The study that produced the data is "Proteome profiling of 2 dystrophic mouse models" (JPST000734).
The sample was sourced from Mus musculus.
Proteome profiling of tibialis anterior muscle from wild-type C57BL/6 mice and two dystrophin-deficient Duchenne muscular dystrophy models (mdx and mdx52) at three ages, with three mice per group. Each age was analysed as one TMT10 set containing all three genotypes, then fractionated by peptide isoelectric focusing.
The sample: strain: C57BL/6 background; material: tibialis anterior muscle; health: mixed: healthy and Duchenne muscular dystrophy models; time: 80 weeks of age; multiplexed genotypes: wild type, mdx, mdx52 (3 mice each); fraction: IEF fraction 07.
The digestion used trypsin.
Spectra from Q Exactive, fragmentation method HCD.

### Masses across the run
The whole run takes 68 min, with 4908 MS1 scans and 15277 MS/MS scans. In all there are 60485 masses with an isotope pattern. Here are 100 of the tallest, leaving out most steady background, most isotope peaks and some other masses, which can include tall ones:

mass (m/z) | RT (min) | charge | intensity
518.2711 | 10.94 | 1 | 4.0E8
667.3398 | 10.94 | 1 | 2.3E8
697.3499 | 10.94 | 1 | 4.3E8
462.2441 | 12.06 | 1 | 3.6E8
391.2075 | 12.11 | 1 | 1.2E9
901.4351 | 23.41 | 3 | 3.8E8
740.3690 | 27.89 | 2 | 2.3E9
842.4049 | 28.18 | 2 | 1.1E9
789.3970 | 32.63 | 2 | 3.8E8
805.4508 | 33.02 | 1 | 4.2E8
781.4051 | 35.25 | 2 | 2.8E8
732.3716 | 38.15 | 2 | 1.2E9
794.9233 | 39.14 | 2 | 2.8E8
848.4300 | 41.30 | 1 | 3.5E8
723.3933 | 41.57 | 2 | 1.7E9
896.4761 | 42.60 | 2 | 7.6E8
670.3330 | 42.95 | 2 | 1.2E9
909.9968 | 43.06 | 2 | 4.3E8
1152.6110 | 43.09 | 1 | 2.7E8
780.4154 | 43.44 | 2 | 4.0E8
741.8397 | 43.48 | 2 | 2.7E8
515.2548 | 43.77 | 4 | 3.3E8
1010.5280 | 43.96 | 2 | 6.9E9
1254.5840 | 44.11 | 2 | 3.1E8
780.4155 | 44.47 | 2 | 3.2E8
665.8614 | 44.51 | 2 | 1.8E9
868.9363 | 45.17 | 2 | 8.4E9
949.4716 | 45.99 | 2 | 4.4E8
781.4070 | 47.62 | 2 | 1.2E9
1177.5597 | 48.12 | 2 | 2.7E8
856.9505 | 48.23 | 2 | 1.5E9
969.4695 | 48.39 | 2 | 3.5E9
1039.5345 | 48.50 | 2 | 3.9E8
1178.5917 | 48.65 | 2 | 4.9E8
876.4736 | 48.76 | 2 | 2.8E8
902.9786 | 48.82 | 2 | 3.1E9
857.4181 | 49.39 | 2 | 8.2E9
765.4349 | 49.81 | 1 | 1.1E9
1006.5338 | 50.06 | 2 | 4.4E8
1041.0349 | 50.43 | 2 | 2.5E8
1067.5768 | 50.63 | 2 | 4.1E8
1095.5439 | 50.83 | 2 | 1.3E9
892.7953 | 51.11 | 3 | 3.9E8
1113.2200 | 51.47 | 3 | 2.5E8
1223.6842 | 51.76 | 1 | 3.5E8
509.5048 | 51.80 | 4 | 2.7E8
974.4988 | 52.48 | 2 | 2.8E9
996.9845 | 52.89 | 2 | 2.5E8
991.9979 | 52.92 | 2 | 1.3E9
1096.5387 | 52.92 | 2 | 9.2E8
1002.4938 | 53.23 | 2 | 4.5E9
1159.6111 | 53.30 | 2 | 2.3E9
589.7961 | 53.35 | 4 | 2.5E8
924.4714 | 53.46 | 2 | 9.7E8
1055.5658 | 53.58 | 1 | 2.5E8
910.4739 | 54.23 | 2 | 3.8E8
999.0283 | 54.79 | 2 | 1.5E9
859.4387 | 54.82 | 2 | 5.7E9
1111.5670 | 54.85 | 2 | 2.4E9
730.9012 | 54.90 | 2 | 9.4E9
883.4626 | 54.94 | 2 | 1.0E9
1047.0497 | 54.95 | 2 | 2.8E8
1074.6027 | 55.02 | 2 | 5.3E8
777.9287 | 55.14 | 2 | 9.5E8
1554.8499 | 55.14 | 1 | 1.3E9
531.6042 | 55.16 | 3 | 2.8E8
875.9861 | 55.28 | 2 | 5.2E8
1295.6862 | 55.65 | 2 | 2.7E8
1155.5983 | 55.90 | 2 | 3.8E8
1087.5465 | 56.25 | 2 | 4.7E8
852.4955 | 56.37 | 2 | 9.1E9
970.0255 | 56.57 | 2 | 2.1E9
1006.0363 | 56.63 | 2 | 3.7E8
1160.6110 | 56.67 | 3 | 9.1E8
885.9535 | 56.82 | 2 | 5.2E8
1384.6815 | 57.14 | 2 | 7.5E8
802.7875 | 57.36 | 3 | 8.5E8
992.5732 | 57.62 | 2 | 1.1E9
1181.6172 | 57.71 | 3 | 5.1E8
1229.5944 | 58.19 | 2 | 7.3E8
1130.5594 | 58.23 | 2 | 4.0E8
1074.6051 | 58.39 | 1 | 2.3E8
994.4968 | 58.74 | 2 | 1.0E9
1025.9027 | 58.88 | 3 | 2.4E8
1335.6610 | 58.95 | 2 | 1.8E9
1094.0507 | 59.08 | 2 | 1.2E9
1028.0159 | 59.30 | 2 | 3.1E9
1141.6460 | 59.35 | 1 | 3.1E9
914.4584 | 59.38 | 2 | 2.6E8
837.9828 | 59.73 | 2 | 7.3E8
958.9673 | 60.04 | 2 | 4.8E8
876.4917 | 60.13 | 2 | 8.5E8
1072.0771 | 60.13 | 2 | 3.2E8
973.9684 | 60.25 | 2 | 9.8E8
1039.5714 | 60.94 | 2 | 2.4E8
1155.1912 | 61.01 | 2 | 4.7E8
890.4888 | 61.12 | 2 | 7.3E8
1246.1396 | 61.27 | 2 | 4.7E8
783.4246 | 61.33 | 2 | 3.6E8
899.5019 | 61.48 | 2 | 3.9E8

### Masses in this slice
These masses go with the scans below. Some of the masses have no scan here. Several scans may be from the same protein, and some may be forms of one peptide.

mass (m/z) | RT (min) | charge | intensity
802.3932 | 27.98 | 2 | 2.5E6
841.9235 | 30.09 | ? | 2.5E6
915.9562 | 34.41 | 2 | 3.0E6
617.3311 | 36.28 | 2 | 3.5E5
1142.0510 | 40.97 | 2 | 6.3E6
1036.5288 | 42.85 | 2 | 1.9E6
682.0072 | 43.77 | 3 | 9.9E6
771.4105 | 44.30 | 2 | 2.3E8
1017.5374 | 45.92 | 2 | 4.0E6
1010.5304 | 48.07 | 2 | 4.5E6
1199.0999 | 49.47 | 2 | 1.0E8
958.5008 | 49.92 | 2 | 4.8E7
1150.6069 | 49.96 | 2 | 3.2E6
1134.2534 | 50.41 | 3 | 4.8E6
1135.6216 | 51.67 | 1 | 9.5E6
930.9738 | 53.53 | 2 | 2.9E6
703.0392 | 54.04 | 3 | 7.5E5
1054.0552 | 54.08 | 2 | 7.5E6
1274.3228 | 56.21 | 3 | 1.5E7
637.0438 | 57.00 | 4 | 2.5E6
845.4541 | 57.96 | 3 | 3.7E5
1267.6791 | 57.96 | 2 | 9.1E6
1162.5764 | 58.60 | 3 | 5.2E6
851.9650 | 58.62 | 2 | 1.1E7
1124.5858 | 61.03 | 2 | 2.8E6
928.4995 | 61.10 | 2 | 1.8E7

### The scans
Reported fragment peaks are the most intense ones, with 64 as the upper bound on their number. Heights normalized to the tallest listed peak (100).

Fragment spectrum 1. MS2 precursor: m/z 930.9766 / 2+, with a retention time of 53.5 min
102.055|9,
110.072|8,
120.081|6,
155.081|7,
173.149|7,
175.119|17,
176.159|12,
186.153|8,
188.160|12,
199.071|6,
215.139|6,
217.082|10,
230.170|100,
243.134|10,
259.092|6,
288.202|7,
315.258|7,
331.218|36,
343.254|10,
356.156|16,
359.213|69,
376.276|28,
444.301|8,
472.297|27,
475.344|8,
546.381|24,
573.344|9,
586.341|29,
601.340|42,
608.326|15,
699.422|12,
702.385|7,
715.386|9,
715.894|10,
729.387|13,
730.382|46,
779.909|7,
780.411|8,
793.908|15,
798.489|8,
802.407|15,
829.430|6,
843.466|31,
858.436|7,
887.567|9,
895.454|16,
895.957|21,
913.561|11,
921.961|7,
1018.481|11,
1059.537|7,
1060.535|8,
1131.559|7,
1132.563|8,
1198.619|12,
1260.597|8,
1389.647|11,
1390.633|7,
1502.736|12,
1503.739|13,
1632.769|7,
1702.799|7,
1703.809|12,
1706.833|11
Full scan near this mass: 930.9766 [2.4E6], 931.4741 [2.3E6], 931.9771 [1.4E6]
Best match: (tmt)-ELEELSERLEEAGGA - 50%; alternatively (tmt)-ELEEISERLEEAGGA - 50%
Protein: Myosin-4 (Myh4, Q5SX39) (or a close relative)
Peak identities (top candidate): tag ion = 230.170, b1 = 359.213, b4 = 730.382, b3 = 601.340, a1 = 331.218, b5 = 843.466, b2 = 472.297, y8 = 802.407, b8²⁺ = 608.326, b11²⁺ = 793.908, b10²⁺ = 729.387, y14 isotope = 1503.739, y14 = 1502.736, b8-NH3 = 1198.619, y10 = 1018.481, y13 = 1389.647, internal-LE = 243.134, internal-SE = 217.082, a3 = 573.344, imm E = 102.055, a2 = 444.301, b7 isotope = 1060.535, y12 = 1260.597, y11 isotope = 1132.563, precursor-H2O²⁺ = 921.961, b7 = 1059.537, y11 = 1131.559, a4 = 702.385, b12²⁺ = 829.430, internal-LE-CO = 215.139, internal-SE-H2O = 199.071, internal-EE = 259.092

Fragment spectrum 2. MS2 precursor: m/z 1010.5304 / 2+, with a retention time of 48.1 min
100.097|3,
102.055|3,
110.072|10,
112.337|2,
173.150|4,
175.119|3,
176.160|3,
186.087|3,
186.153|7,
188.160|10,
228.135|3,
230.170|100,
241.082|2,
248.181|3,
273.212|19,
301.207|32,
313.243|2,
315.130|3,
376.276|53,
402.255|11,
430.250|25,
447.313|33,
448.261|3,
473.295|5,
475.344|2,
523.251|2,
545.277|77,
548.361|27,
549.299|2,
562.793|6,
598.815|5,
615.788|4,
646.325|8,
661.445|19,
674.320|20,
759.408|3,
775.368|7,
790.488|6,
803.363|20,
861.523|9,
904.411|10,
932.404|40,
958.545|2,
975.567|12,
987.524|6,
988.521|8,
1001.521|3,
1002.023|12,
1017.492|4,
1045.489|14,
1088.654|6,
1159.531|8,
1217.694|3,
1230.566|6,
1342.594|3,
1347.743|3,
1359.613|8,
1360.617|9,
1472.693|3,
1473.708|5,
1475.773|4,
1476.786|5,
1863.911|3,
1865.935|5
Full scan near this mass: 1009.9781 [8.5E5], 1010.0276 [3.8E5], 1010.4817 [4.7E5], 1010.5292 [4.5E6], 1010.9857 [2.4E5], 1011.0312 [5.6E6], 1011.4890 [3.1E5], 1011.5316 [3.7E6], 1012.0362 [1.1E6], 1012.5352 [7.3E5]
Best match: (tmt)-AEDEEEINAELTAK(tmt) - 99%
Protein: Myosin-4 (Myh4, Q5SX39) (or a close relative)
Peak identities: tag ion = 230.170, b3 = 545.277, y1 = 376.276, b6 = 932.404, y2 = 447.313, b1 = 301.207, y3 = 548.361, b2 = 430.250, b5 = 803.363, b4 = 674.320, a1 = 273.212, y4 = 661.445, b7 = 1045.489, y7 = 975.567, precursor-NH3²⁺ = 1002.023, a2 = 402.255, a6 = 904.411, y6 = 861.523, b10 isotope = 1360.617, b8 = 1159.531, b10 = 1359.613, a4 = 646.325, a5 = 775.368, y8 = 1088.654, y5 = 790.488, b9 = 1230.566, b11 isotope = 1473.708, y11 isotope = 1476.786, y11 = 1475.773, a7 = 1017.492, internal-NA = 186.087, precursor-H2O²⁺ = 1001.521, y9 = 1217.694, b11 = 1472.693, imm E = 102.055, internal-NAE = 315.130, internal-IN = 228.135, b10-NH3 = 1342.594, y7-NH3 = 958.545

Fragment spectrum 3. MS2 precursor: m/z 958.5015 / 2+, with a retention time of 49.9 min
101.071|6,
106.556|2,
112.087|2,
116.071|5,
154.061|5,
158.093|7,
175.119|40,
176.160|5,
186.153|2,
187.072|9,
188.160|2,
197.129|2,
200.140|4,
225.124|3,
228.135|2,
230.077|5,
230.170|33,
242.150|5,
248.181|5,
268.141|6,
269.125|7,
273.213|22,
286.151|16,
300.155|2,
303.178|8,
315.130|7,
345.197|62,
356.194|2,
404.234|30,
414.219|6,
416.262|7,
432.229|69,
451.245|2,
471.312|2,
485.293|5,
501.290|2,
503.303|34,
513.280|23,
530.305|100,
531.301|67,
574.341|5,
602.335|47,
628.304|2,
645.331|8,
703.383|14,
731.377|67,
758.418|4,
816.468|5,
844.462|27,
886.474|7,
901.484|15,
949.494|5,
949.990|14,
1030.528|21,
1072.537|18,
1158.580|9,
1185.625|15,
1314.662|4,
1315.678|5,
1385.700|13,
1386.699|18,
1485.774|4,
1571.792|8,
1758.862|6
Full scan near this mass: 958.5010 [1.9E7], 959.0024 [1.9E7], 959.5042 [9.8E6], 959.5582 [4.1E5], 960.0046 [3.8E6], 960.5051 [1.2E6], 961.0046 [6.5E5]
Best match: (tmt)-DSVAELGEQIDNLQR - 99%
Protein: Myosin-4 (Myh4, Q5SX39) (or a close relative)
Peak identities: y4 = 530.305, b2 = 432.229, b3 = 531.301, b5 = 731.377, b1 = 345.197, b4 = 602.335, y1 = 175.119, a3 = 503.303, tag ion = 230.170, a2 = 404.234, b6 = 844.462, b8 = 1030.528, y9 = 1072.537, b11 = 1386.699, y2-NH3 = 286.151, b7 = 901.484, y10 = 1185.625, precursor-NH3²⁺ = 949.990, a5 = 703.383, y12 = 1385.700, b9 = 1158.580, internal-GE = 187.072, y5 = 645.331, y2 = 303.178, y14 = 1571.792, y3 = 416.262, y7 = 886.474, y1-NH3 = 158.093, internal-GEQ = 315.130, b2-H2O = 414.219, imm Q = 101.071, internal-QI = 242.150, a6 = 816.468, a4 = 574.341, internal-DN = 230.077, precursor-H2O²⁺ = 949.494, internal-NL-CO = 200.140, y11 = 1314.662, y6 = 758.418, internal-NLQ = 356.194, internal-NL = 228.135, imm R-NH3 = 112.087, y5-NH3 = 628.304, internal-VAE = 300.155

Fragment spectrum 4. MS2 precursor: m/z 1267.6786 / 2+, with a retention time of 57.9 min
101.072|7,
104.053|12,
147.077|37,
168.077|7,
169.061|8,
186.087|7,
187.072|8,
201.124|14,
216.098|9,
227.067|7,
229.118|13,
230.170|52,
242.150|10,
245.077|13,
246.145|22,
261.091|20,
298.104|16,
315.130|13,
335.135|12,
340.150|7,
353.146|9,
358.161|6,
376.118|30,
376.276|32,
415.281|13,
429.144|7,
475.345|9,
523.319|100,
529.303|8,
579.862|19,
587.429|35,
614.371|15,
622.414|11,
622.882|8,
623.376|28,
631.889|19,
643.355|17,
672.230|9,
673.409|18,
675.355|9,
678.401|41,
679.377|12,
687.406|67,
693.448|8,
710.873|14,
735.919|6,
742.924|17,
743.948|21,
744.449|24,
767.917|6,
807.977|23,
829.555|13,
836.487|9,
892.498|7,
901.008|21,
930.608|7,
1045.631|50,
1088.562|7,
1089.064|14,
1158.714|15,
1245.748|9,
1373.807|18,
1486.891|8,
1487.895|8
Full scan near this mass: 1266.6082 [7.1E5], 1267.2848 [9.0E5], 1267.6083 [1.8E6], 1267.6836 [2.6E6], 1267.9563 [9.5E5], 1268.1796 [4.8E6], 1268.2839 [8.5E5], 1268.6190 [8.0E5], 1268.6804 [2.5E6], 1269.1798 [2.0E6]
Best match: (tmt)-K(tmt)LETDISQIQGEMEDIVQ - 99%
Protein: Myosin-4 (Myh4, Q5SX39) (or a close relative)
Peak identities: tag ion = 230.170, b5 = 1045.631, y1 = 147.077, b1 = 587.429, internal-MED = 376.118, b9²⁺ isotope = 744.449, b10²⁺ = 807.977, y2 = 246.145, b12²⁺ = 901.008, b9²⁺ = 743.948, b8 = 1373.807, b6 = 1158.714, b15²⁺ isotope = 1089.064, b3 = 829.555, y2-NH3 = 229.118, internal-QGE = 315.130, imm M = 104.053, b11²⁺ = 836.487, b7 = 1245.748, b9 isotope = 1487.895, b9 = 1486.891, b15²⁺ = 1088.562, b4 = 930.608, b12-NH3²⁺ = 892.498, imm Q = 101.072, internal-EDI-H2O = 340.150, internal-EDI = 358.161

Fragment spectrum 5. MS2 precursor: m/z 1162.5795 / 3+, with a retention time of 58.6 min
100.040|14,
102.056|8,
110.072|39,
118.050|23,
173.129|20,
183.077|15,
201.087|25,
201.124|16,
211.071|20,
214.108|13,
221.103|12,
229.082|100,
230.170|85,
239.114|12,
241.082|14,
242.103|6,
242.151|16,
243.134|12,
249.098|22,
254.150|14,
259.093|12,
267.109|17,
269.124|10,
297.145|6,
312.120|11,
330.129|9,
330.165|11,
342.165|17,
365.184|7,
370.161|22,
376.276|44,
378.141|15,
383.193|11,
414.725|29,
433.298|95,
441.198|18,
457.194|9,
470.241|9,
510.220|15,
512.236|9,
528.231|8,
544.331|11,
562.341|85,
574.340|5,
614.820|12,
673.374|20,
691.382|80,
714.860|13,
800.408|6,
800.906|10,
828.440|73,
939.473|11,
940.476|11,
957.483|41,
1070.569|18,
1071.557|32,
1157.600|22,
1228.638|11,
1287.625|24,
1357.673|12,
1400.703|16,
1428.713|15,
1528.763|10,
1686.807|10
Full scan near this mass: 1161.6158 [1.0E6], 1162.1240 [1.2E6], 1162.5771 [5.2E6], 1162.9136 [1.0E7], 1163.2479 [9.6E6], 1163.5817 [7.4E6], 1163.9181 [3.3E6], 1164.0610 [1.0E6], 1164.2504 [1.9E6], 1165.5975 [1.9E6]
Best match: (tmt)-QIDQEK(succ)SELQASLEEAEASLEHEEGK(tmt) - 90%
Protein: Myosin-4 (Myh4, Q5SX39)
Peak identities: y2 = 433.298, y3 = 562.341, tag ion = 230.170, y4 = 691.382, y5 = 828.440, y1 = 376.276, y6 = 957.483, imm H = 110.072, b6 = 1071.557, y5²⁺ = 414.725, internal-EA = 201.087, b8 = 1287.625, y8 = 1157.600, internal-EH-H2O = 249.098, internal-SL-CO = 173.129, y4-H2O = 673.374, y7 = 1070.569, internal-EH = 267.109, internal-LQ = 242.151, b9 = 1400.703, internal-SL = 201.124, internal-EA-H2O = 183.077, y11 = 1428.713, internal-EE-H2O = 241.082, y11²⁺ = 714.860, y10 = 1357.673, y9²⁺ = 614.820, internal-EE = 259.093, internal-EL = 243.134, internal-EH-CO = 239.114, y6-H2O isotope = 940.476, y9 = 1228.638, y3-H2O = 544.331, internal-SEL = 330.165, y6-H2O = 939.473, internal-EEA-H2O = 312.120, b10 = 1528.763, b11²⁺ isotope = 800.906, y6-H2O²⁺ = 470.241, internal-EEA = 330.129, imm E = 102.056, b11²⁺ = 800.408

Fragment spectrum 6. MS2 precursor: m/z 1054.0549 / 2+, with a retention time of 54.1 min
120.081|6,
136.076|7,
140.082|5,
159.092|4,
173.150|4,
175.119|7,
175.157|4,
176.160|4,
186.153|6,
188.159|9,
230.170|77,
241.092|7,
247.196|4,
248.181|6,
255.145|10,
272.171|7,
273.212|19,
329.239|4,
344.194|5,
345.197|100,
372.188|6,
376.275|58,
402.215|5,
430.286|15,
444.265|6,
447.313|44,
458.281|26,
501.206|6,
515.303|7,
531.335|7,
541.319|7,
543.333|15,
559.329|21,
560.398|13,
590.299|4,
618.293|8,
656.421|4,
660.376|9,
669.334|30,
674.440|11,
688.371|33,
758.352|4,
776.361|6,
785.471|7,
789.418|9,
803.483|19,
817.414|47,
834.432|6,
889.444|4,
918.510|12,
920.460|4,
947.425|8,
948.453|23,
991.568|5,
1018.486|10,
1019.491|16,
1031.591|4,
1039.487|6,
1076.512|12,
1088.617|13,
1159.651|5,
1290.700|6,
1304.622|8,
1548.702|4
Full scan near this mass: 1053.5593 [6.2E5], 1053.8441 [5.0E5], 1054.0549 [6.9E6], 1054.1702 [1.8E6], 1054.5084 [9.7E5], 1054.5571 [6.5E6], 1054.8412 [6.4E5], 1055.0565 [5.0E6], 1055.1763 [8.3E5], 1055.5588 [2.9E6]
Best match: (tmt)-N(deam)LTEEMAGLDENIAK(tmt) - 99%
Protein: Myosin-4 (Myh4, Q5SX39) (or a close relative)
Peak identities: b1 = 345.197, tag ion = 230.170, y1 = 376.275, b5 = 817.414, y2 = 447.313, b4 = 688.371, b2 = 458.281, b6 = 948.453, b3 = 559.329, y5 = 803.483, b7 = 1019.491, a2 = 430.286, y3 = 560.398, y8 = 1088.617, y6 = 918.510, b8 = 1076.512, y4 = 674.440, a4 = 660.376, a5 = 789.418, b10 = 1304.622, a3 = 531.335, b3-H2O = 541.319, y5-H2O = 785.471, y10 = 1290.700, y9 = 1159.651, a6 = 920.460, y7 = 1031.591

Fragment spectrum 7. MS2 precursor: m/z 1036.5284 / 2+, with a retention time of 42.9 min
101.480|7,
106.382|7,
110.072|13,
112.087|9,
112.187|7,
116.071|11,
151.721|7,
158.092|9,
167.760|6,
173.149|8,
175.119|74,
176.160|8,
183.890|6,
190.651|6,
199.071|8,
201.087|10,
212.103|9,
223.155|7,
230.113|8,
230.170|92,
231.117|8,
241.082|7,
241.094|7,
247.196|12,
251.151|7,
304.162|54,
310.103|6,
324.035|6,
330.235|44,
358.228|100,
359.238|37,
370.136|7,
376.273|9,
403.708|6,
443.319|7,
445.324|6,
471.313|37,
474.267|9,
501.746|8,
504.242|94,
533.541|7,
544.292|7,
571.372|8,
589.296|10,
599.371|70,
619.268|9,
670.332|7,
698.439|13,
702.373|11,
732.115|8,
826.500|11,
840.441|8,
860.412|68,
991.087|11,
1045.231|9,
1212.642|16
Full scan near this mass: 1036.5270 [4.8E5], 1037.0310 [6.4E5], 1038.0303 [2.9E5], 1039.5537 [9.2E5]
Best match: (tmt)-QLQVQAEADGLADAEER - 99%
Protein: Myosin-4 (Myh4, Q5SX39)
Peak identities: b1 = 358.228, y4 = 504.242, tag ion = 230.170, y1 = 175.119, b3 = 599.371, y8 = 860.412, y2 = 304.162, a1 = 330.235, b2 = 471.313, b9 = 1212.642, b4 = 698.439, b5 = 826.500, internal-AE = 201.087, y1-NH3 = 158.092, y5 = 619.268, imm R-NH3 = 112.087, a3 = 571.372, a2 = 443.319

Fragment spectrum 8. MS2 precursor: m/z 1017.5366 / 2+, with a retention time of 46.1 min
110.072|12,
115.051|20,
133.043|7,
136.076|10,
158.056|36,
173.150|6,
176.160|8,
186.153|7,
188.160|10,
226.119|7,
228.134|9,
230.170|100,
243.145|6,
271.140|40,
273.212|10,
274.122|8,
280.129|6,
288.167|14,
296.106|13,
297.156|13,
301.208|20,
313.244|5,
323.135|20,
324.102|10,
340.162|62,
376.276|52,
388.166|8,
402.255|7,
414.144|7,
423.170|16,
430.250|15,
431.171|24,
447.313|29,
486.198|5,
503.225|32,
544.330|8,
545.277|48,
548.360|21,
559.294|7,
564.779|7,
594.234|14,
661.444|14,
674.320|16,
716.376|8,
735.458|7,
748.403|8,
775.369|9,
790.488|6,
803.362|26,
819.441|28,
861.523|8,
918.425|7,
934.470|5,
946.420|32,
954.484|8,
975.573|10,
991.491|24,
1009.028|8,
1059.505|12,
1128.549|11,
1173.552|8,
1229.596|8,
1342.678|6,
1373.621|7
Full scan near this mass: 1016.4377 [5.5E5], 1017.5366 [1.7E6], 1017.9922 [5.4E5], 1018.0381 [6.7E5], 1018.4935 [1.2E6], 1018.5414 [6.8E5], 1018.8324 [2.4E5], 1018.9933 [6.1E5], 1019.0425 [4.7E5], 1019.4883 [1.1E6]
Against scan 2, the neutral mass is about 14.01 Da heavier. The peaks in common include that scan's b5, y1, y2, y3, y4, y5, y6 and y7. Shifted by that mass: that scan's b6 to 946.420, b7 to 1059.505, b8 to 1173.552, b10 to 1373.621.
Best match: (tmt)-AEDEEE(me)INAELTAK(tmt) - 90%
Protein: Myosin-4 (Myh4, Q5SX39) (or a close relative)
Peak identities: tag ion = 230.170, y1 = 376.276, b3 = 545.277, b6 = 946.420, y2 = 447.313, b5 = 803.362, y3 = 548.360, b1 = 301.208, b4 = 674.320, b2 = 430.250, y4 = 661.444, b7 = 1059.505, y7 = 975.573, a1 = 273.212, a5 = 775.369, b8 = 1173.552, y6 = 861.523, precursor-NH3²⁺ = 1009.028, a2 = 402.255, b10 = 1373.621, a6 = 918.425, y5 = 790.488

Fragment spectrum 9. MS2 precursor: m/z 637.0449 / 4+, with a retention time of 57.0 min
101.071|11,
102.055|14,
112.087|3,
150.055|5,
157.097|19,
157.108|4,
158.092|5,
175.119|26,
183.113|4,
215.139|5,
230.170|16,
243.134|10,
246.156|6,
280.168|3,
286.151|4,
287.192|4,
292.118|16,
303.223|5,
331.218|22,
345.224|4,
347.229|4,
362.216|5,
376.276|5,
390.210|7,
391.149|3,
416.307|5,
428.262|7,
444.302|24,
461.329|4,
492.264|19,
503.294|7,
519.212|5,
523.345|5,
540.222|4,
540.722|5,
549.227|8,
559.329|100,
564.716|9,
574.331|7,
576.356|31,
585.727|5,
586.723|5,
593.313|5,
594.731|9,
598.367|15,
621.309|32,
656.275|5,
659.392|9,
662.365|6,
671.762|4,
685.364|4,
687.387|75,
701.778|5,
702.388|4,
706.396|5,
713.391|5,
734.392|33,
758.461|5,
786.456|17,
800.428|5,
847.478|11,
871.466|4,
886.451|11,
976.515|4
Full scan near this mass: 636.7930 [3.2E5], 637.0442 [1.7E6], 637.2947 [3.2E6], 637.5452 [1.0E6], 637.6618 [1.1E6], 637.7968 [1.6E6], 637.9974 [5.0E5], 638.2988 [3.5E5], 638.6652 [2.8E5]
Best match: (tmt)-TLDQVLEDVDQC(cam)C(cam)QALSQR and a calcium ion in place of two protons (+37.947 Da), position not fixed by the fragments - 90%
Protein: Metaxin-2 (Mtx2, O88441)
Peak identities: b3 = 559.329, b4 = 687.387, y1 = 175.119, b2 = 444.302, b1 = 331.218, b5 = 786.456, tag ion = 230.170, imm E = 102.055, imm Q = 101.071, internal-LE = 243.134, a4 = 659.392, y5 = 574.331, y3 = 390.210, y4 = 503.294, a2 = 416.307, internal-LE-CO = 215.139, a5 = 758.461, y1-NH3 = 158.092, y11²⁺ = 701.778, a1 = 303.223, y6 = 702.388, y1-H2O = 157.108, y6-NH3 = 685.364, y2-NH3 = 286.151, imm R-NH3 = 112.087

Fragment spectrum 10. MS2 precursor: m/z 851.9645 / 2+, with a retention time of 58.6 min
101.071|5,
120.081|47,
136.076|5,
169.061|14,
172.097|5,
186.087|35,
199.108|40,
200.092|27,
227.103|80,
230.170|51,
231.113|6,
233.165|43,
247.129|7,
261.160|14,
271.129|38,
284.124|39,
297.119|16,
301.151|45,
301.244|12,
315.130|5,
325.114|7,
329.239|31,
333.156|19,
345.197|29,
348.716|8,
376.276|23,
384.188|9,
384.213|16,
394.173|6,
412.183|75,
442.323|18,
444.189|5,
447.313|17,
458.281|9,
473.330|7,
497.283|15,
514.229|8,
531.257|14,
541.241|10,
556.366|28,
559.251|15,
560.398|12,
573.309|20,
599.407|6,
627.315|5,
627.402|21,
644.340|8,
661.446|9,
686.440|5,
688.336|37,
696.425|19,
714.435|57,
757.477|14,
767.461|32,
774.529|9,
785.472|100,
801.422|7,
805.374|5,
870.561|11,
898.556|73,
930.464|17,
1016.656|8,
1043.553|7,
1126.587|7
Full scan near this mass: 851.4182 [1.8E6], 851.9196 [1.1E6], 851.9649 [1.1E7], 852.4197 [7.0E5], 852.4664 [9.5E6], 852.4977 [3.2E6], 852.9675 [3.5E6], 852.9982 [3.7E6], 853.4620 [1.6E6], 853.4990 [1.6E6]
Best match: (tmt)-VLNASAIPEGQFID - 99%
Protein: Myosin-4 (Myh4, Q5SX39) (or a close relative)
Peak identities: b6 = 785.472, internal-PEGQ = 412.183, b7 = 898.556, b5 = 714.435, tag ion = 230.170, imm F = 120.081, internal-PEG = 284.124, b6-H2O = 767.461, b1 = 329.239, b3 = 556.366, b4 = 627.402, internal-GQF = 333.156, b5-H2O = 696.425, b2 = 442.323, internal-EGQ-H2O = 297.119, internal-PEGQF = 559.251, a6 = 757.477, a1 = 301.244, a7 = 870.561, y2 = 247.129, a4 = 599.407, y7 = 805.374, imm Q = 101.071, internal-EGQ = 315.130, a5 = 686.440

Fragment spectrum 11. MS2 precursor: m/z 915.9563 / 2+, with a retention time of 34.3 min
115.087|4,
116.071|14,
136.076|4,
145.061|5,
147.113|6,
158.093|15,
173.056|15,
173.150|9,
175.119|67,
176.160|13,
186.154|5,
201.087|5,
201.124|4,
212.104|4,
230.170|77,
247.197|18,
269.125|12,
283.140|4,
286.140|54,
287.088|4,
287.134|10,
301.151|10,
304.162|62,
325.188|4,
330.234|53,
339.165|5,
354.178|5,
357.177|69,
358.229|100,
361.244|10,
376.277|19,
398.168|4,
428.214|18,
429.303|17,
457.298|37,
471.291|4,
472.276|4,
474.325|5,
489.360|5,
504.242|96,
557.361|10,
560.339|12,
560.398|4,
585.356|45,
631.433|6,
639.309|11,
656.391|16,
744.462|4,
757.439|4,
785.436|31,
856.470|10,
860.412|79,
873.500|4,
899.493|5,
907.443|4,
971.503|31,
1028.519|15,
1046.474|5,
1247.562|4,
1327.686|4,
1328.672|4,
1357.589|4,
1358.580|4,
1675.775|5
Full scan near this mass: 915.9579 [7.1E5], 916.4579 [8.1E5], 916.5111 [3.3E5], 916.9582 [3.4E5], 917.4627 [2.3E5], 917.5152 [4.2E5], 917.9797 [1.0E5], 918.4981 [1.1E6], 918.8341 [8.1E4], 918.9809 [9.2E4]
Against scan 7, the neutral mass is about 241.14 Da lighter. Recurring here: scan 7's b1, y1, y2, y4 and y8. Moved by the same mass: that scan's b4 to 457.298 (b2 here), b5 to 585.356 (b3 here), b9 to 971.503 (b7 here).
Best match: (tmt)-QVQAEADGLADAEER - 99%
Protein: Myosin-4 (Myh4, Q5SX39)
Peak identities: b1 = 358.229, y4 = 504.242, y8 = 860.412, tag ion = 230.170, internal-ADGL = 357.177, y1 = 175.119, y2 = 304.162, internal-DGL = 286.140, a1 = 330.234, b3 = 585.356, b2 = 457.298, b7 = 971.503, b5 = 785.436, internal-VQAE = 428.214, a2 = 429.303, b4 = 656.391, y1-NH3 = 158.093, b8 = 1028.519, internal-DG = 173.056, a3 = 557.361, b6 = 856.470, y2-NH3 = 287.134, y10 = 1046.474, internal-DG-CO = 145.061, internal-AE = 201.087, a5 = 757.439, precursor-NH3²⁺ = 907.443, y13-NH3 = 1357.589

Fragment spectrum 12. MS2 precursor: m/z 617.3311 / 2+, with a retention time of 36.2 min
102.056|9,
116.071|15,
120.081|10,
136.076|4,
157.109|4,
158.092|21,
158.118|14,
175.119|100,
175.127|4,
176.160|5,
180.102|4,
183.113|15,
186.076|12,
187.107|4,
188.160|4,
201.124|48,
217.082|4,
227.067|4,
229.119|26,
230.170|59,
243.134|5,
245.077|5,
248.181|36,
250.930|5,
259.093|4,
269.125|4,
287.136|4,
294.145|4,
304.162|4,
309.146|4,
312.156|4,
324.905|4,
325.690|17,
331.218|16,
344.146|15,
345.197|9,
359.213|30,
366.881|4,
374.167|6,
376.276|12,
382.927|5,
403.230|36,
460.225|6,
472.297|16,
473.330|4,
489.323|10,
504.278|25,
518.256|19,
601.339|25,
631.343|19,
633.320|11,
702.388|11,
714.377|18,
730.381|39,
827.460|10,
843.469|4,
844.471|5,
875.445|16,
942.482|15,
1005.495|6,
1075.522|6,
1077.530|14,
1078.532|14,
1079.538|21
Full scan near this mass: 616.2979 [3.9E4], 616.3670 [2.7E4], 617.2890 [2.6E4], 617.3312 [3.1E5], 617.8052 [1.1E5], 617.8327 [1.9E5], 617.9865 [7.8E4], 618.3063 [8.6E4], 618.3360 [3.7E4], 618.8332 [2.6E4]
Best match: (tmt)-ELEEISER - 50%; alternatively (tmt)-ELEELSER - 50%
Protein: Myosin-4 (Myh4, Q5SX39) (or a close relative)
Peak identities (top candidate): y1 = 175.119, tag ion = 230.170, b4 = 730.381, b1 = 359.213, y4 = 504.278, b3 = 601.339, y1-NH3 = 158.092, b2 = 472.297, a1 = 331.218, y7 = 875.445, y5 = 633.320, a4 = 702.388, imm E = 102.056, y3-NH3 = 374.167, b5 isotope = 844.471, y1-H2O = 157.109, b5 = 843.469, y2-NH3 = 287.136, y2 = 304.162

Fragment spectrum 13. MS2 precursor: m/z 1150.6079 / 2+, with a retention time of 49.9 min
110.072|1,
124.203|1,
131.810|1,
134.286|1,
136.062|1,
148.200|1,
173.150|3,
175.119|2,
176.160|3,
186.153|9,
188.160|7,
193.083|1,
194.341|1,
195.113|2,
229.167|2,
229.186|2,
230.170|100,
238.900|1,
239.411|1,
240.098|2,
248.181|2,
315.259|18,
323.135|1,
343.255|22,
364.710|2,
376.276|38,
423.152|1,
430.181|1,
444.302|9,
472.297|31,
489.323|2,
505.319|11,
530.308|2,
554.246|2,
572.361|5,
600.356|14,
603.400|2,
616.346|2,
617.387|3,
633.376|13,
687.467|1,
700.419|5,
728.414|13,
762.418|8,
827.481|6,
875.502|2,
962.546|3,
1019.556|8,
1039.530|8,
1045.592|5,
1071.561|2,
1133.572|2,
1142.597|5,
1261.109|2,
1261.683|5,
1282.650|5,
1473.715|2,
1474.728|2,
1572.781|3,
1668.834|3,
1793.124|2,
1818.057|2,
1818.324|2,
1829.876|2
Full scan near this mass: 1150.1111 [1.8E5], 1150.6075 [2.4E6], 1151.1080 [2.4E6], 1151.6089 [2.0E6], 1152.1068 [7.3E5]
Best match: (tmt)-LEQQVD(-h2o)DLEGSLEQEK(tmt) - 50%; alternatively (tmt)-LEQQVDD(-h2o)LEGSLEQEK(tmt) - 40%
Protein: Myosin-4 (Myh4, Q5SX39) (or a close relative)
Peak identities (top candidate): tag ion = 230.170, y1 = 376.276, b2 = 472.297, b1 = 343.255, a1 = 315.259, b3 = 600.356, y3 = 633.376, b4 = 728.414, y2 = 505.319, a2 = 444.302, y7 = 1019.556, y4 = 762.418, b7 = 1039.530, b5 = 827.481, a4 = 700.419, y9 = 1261.683, a3 = 572.361, y12 = 1572.781, y3-NH3 = 616.346, y5 = 875.502, y11 isotope = 1474.728, y11 = 1473.715

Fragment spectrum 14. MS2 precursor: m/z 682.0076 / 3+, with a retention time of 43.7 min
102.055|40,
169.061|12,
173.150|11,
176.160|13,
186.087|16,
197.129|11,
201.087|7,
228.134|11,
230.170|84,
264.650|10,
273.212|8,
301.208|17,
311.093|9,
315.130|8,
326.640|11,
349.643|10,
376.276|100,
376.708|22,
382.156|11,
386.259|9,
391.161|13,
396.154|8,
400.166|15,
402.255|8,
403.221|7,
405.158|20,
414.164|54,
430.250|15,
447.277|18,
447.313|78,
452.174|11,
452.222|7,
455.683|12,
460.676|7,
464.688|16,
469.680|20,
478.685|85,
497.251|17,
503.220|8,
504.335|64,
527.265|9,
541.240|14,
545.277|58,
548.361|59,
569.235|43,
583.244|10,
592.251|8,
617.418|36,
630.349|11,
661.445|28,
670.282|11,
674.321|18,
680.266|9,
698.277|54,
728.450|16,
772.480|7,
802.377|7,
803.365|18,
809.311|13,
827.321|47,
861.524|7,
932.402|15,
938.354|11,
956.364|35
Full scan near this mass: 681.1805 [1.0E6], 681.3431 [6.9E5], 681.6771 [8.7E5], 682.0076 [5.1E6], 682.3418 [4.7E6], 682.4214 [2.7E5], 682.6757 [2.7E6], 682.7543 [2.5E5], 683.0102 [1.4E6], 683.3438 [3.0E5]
Against scan 2, the neutral mass is about 23.95 Da heavier. The peaks in common include that scan's b1, b2, b3, y1, y2, y3, y4 and y6. Moved by the same mass: that scan's b4 to 698.277, b5 to 827.321, b6 to 956.364.
Best match: (tmt)-AEDEEEINAELTAK(tmt) + an aluminium ion in place of three protons (+23.958 Da) (site open) - 90%
Protein: Myosin-4 (Myh4, Q5SX39) (or a close relative)
Peak identities: y1 = 376.276, tag ion = 230.170, y2 = 447.313, y3 = 548.361, b3 = 545.277, b4 = 698.277, b5 = 827.321, imm E = 102.055, b6 = 956.364, y4 = 661.445, b1 = 301.208, b2 = 430.250, b5-H2O = 809.311, b6-H2O = 938.354, a4 = 670.282, b4-H2O = 680.266, b3-H2O = 527.265, a1 = 273.212, a2 = 402.255, internal-NAE = 315.130, y6 = 861.524, y5-H2O = 772.480

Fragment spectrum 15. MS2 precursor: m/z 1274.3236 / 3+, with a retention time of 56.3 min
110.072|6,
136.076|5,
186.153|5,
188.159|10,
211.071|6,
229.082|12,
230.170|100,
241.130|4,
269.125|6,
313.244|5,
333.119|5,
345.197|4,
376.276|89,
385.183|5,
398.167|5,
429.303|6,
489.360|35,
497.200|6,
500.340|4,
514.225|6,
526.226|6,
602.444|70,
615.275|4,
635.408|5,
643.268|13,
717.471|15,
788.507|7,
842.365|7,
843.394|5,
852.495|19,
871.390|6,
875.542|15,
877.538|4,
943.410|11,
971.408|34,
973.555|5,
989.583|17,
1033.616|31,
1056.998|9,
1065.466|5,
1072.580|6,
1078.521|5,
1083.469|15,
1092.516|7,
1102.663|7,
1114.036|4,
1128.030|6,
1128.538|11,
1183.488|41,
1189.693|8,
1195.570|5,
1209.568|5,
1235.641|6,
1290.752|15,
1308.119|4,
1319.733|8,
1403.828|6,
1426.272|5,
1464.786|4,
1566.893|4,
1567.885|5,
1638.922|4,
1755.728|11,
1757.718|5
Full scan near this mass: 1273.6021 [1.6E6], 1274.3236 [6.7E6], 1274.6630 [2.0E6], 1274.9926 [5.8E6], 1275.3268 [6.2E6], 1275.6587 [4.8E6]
Best match: (tmt)-QREEQAEPDGTEVADK(succ)AAYLTSLNSADLLK(tmt) - 35%; alternatively something else - 65%
Protein: Myosin-4 (Myh4, Q5SX39), if the peptide is right
Peak identities: tag ion = 230.170, y1 = 376.276, y3 = 602.444, y2 = 489.360, y7 = 989.583, y6 = 875.542, y4 = 717.471, y10 = 1290.752, b18²⁺ isotope = 1128.538, b16²⁺ = 1056.998, y9 = 1189.693, y5 = 788.507, b17²⁺ = 1092.516, y8 = 1102.663, b18²⁺ = 1128.030, y11 = 1403.828, imm Y = 136.076, b19²⁺ = 1209.568, y12 isotope = 1567.885, y12 = 1566.893, b21-NH3²⁺ = 1308.119

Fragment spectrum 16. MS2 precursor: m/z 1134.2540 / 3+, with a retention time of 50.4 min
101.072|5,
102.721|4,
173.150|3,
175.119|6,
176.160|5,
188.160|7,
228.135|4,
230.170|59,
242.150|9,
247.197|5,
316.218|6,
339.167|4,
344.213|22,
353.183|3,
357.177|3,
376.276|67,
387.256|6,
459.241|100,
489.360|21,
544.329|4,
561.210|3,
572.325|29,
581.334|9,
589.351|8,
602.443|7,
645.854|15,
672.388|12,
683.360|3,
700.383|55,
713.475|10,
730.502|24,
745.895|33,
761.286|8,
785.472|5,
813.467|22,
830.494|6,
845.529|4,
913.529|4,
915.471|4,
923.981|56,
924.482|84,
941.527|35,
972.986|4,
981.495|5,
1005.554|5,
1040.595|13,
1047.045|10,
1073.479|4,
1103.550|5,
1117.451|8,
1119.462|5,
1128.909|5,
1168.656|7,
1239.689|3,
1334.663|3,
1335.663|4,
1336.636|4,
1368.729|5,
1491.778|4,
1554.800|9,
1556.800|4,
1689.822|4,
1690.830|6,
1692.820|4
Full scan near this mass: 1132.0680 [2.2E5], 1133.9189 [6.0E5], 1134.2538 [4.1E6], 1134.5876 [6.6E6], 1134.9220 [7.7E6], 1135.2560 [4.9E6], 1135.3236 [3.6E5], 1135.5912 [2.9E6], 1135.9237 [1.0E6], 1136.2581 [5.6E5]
Best match: (tmt)-NDLQLQVQAEADGLADAEERC(cam)DQLIK(tmt) - 99%
Protein: Myosin-4 (Myh4, Q5SX39)
Peak identities: b2 = 459.241, y14²⁺ isotope = 924.482, y1 = 376.276, tag ion = 230.170, y14²⁺ = 923.981, b4 = 700.383, b6 = 941.527, y10²⁺ = 745.895, b3 = 572.325, y4 = 730.502, b5 = 813.467, b1 = 344.213, y2 = 489.360, y8²⁺ = 645.854, b7 = 1040.595, a4 = 672.388, y4-NH3 = 713.475, y7²⁺ = 581.334, b12 = 1554.800, internal-LQ = 242.150, y3 = 602.443, b8 = 1168.656, a1 = 316.218, y15²⁺ = 981.495, imm Q = 101.072, y6 = 1005.554, b10 = 1368.729, a5 = 785.472, y14-NH3²⁺ = 915.471, internal-QV = 228.135, y5 = 845.529, a3 = 544.329, y15-NH3²⁺ = 972.986, a6 = 913.529, b4-NH3 = 683.360, b9 = 1239.689, internal-ERC(cam)D = 561.210, internal-DLQ = 357.177

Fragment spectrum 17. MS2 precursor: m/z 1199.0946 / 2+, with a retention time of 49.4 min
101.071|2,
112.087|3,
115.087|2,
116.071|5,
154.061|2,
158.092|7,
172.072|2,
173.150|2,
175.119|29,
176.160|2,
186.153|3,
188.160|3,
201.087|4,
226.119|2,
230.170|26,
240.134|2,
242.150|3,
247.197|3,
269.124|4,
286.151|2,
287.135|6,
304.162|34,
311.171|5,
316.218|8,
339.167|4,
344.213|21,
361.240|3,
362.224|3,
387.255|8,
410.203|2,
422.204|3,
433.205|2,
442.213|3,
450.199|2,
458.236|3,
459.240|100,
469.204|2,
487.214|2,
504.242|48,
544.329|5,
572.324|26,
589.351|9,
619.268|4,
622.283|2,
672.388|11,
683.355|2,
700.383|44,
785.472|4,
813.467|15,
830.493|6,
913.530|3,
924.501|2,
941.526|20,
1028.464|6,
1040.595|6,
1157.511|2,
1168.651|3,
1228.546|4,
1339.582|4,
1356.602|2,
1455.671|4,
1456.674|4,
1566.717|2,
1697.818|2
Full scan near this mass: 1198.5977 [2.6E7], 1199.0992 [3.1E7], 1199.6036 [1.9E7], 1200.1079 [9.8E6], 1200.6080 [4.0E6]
Relative to scan 7, this peptide measures about 325.13 Da heavier. The peaks in common include that scan's y1, y2, y4 and y5.
Best match: (tmt)-NDLQLQVQ(-nh3)AEADGLADAEER - 55%; alternatively something else - 45%
Protein: Myosin-4 (Myh4, Q5SX39), if the peptide is right
Peak identities: b2 = 459.240, y4 = 504.242, b4 = 700.383, y2 = 304.162, y1 = 175.119, b3 = 572.324, tag ion = 230.170, b1 = 344.213, b6 = 941.526, b5 = 813.467, a4 = 672.388, a1 = 316.218, y1-NH3 = 158.092, y10-H2O = 1028.464, b7 = 1040.595, y2-NH3 = 287.135, a3 = 544.329, a5 = 785.472, internal-QVQ(-nh3) = 339.167, internal-AE = 201.087, y13-H2O = 1339.582, y5 = 619.268, y12-H2O = 1228.546, b2-NH3 = 442.213, a6 = 913.530, internal-LQ = 242.150, imm R-NH3 = 112.087, b6-NH3 = 924.501, b4-NH3 = 683.355, y3 = 433.205, internal-QVQ(-nh3)A = 410.203, y11-H2O = 1157.511, y2-H2O = 286.151, y4-NH3 = 487.214, imm Q = 101.071, y15-H2O = 1566.717

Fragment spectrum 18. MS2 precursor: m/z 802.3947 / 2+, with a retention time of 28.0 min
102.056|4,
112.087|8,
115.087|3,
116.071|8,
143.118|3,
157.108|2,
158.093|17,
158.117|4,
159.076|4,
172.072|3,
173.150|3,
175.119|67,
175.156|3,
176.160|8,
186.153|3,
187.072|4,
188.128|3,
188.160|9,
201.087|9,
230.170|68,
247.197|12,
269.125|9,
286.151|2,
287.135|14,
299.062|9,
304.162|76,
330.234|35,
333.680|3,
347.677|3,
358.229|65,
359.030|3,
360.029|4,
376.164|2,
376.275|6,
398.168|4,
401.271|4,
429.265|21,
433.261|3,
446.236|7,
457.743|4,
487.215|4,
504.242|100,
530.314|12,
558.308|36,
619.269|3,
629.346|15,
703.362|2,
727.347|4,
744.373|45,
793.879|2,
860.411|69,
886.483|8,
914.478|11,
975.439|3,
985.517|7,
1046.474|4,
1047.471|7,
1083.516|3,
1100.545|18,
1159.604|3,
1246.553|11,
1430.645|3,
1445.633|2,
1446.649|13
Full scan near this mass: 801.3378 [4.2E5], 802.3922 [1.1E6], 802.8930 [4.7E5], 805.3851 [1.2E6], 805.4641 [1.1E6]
Against scan 11, the neutral mass is about 227.12 Da lighter. Shared peaks include scan 11's b1, y1, y2, y4, y8 and y10. Shifted by that mass: that scan's b4 to 429.265 (b2 here), b5 to 558.308 (b3 here), b6 to 629.346 (b4 here), b7 to 744.373 (b5 here).
Best match: (tmt)-QAEADGLADAEER - 99%
Protein: Myosin-4 (Myh4, Q5SX39)
Peak identities: y4 = 504.242, y2 = 304.162, y8 = 860.411, tag ion = 230.170, y1 = 175.119, b1 = 358.229, b5 = 744.373, b3 = 558.308, a1 = 330.234, b2 = 429.265, b9 = 1100.545, y1-NH3 = 158.093, b4 = 629.346, y2-NH3 = 287.135, a3 = 530.314, b7 = 914.478, y12 = 1246.553, internal-AE = 201.087, imm R-NH3 = 112.087, a7 = 886.483, b8 = 985.517, y10 = 1046.474, a2 = 401.271, y4-NH3 = 487.215, internal-AD = 187.072, internal-AD-CO = 159.076, imm E = 102.056, b5-NH3 = 727.347, y9 = 975.439, b9-NH3 = 1083.516, y5 = 619.269, y1-H2O = 157.108, precursor-NH3²⁺ = 793.879, y2-H2O = 286.151

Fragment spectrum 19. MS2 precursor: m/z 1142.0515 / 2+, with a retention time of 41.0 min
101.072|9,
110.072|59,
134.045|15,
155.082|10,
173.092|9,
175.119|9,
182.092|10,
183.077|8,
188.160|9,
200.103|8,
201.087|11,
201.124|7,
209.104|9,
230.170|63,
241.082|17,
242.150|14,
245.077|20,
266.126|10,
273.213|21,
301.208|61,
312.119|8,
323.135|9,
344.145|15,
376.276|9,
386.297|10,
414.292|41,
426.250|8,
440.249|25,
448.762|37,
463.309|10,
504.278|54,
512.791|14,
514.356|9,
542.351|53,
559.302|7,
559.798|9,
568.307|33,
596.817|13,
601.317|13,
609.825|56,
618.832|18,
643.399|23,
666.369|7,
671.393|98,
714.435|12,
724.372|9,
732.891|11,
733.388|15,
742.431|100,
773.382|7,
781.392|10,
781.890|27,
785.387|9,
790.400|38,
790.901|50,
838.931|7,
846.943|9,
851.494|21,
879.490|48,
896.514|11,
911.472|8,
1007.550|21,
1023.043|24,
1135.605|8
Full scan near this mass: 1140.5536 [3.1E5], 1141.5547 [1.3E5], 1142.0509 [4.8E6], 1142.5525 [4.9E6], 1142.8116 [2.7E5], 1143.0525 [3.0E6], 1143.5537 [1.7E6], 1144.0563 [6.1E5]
Best match: (tmt)-ALQEAHQQTLDDLQAEED - 99%
Protein: Myosin-4 (Myh4, Q5SX39) (or a close relative)
Peak identities: b5 = 742.431, b4 = 671.393, tag ion = 230.170, b1 = 301.208, imm H = 110.072, b9-H2O²⁺ = 609.825, b3 = 542.351, b12²⁺ isotope = 790.901, b6 = 879.490, b2 = 414.292, b12²⁺ = 790.400, b12-NH3²⁺ = 781.890, a4 = 643.399, a1 = 273.213, a6 = 851.494, b7 = 1007.550, y2-H2O = 245.077, b9²⁺ = 618.832, y1 = 134.045, internal-LDD = 344.145, b11²⁺ isotope = 733.388, internal-LQ = 242.150, a5 = 714.435, b11²⁺ = 732.891, internal-EA = 201.087, b12-H2O²⁺ = 781.392, internal-HQ = 266.126, a2 = 386.297, imm Q = 101.072, internal-EA-CO = 173.092, internal-AH = 209.104, b11-NH3²⁺ = 724.372, b13²⁺ = 846.943, a3 = 514.356, internal-EA-H2O = 183.077, b8 = 1135.605, internal-QA = 200.103, b10-H2O²⁺ = 666.369

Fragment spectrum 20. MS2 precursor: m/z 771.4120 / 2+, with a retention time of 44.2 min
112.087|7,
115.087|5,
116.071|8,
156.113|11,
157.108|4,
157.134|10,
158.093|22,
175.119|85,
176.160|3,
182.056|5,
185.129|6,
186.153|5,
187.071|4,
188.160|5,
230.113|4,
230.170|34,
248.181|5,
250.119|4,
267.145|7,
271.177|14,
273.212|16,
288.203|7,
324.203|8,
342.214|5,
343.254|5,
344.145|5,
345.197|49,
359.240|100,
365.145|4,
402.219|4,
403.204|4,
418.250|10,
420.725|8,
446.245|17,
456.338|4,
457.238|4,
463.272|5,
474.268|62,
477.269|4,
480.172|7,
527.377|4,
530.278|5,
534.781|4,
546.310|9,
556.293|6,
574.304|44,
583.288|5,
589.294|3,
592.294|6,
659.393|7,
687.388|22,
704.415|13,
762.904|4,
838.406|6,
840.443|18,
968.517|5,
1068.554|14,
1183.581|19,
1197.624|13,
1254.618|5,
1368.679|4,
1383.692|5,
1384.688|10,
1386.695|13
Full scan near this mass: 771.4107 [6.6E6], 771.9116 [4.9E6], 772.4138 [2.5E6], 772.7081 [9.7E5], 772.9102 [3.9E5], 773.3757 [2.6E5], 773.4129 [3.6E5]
Best match: (tmt)-DTQLH(ox)LDDALR - 90%
Protein: Myosin-4 (Myh4, Q5SX39) (or a close relative)
Peak identities: y3 = 359.240, y1 = 175.119, y4 = 474.268, b1 = 345.197, b3 = 574.304, tag ion = 230.170, y1-NH3 = 158.093, b4 = 687.388, b8 = 1183.581, b5 = 840.443, b2 = 446.245, y2-NH3 = 271.177, b7 = 1068.554, y10 = 1197.624, internal-AL-CO = 157.134, a2 = 418.250, a3 = 546.310, b5²⁺ = 420.725, y2 = 288.203, imm R-NH3 = 112.087, internal-LH(ox) = 267.145, a4 = 659.393, b8²⁺ = 592.294, internal-AL = 185.129, y7-NH3 = 838.406, b3-H2O = 556.293, y3-NH3 = 342.214, internal-LDD = 344.145, b9 = 1254.618, y8 = 968.517, b8-H2O²⁺ = 583.288, precursor-NH3²⁺ = 762.904, y1-H2O = 157.108, b6²⁺ = 477.269, y4-NH3 = 457.238, b7²⁺ = 534.781, internal-TQ = 230.113, internal-DA = 187.071, y5 = 589.294

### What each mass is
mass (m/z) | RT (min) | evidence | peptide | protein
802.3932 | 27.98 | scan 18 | (tmt)-QAEADGLADAEER | Myh4
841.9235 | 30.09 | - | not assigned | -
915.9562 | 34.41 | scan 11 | (tmt)-QVQAEADGLADAEER | Myh4
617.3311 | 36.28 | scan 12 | (tmt)-ELEEISER (I or L uncertain) | Myh4 (or a close relative)
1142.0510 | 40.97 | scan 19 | (tmt)-ALQEAHQQTLDDLQAEED | Myh4 (or a close relative)
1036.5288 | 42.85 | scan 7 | (tmt)-QLQVQAEADGLADAEER | Myh4
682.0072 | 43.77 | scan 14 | (tmt)-AEDEEEINAELTAK(tmt) plus an aluminium ion in place of three protons (+23.958 Da), site not determined | Myh4 (or a close relative)
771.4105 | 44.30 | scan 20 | (tmt)-DTQLH(ox)LDDALR | Myh4 (or a close relative)
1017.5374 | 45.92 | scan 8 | (tmt)-AEDEEE(me)INAELTAK(tmt) | Myh4 (or a close relative)
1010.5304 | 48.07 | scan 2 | (tmt)-AEDEEEINAELTAK(tmt) | Myh4 (or a close relative)
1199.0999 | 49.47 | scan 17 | (tmt)-NDLQLQVQ(-nh3)AEADGLADAEER (uncertain) | Myh4, if the peptide is right
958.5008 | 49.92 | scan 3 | (tmt)-DSVAELGEQIDNLQR | Myh4 (or a close relative)
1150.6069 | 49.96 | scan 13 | (tmt)-LEQQVD(-h2o)DLEGSLEQEK(tmt) (site uncertain) | Myh4 (or a close relative)
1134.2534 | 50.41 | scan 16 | (tmt)-NDLQLQVQAEADGLADAEERC(cam)DQLIK(tmt) | Myh4
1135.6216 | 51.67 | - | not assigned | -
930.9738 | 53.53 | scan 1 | (tmt)-ELEELSERLEEAGGA (I or L uncertain) | Myh4 (or a close relative)
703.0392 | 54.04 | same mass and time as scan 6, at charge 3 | (tmt)-N(deam)LTEEMAGLDENIAK(tmt) | Myh4 (or a close relative)
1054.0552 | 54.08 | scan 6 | (tmt)-N(deam)LTEEMAGLDENIAK(tmt) | Myh4 (or a close relative)
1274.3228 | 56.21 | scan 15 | (tmt)-QREEQAEPDGTEVADK(succ)AAYLTSLNSADLLK(tmt) (only a guess) | Myh4, if the peptide is right
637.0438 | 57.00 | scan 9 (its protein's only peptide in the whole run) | (tmt)-TLDQVLEDVDQC(cam)C(cam)QALSQR with a calcium ion in place of two protons (+37.947 Da); the site is not settled | Mtx2 (rests on one peptide)
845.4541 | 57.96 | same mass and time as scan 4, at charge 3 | (tmt)-K(tmt)LETDISQIQGEMEDIVQ | Myh4 (or a close relative)
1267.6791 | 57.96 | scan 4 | (tmt)-K(tmt)LETDISQIQGEMEDIVQ | Myh4 (or a close relative)
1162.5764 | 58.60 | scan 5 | (tmt)-QIDQEK(succ)SELQASLEEAEASLEHEEGK(tmt) | Myh4
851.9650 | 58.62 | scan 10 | (tmt)-VLNASAIPEGQFID | Myh4 (or a close relative)
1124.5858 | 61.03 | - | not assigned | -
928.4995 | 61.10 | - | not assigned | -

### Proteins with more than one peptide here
- Scans 1, 2, 3, 4, 5, 6, 7, 8, 10, 11, 12, 13, 14, 16, 18, 19 and 20: 15 peptides of Myosin-4 (Myh4, Q5SX39). These scans cover residues 728-741, 889-914, 930-943, 981-995, 1002-1019, 1031-1046, 1146-1160, 1202-1216, 1536-1561, 1656-1666 and 1733-1750 of its 1939 residues. 10 of the peptides could also come from a close relative. Scans 15 and 17 may belong here too.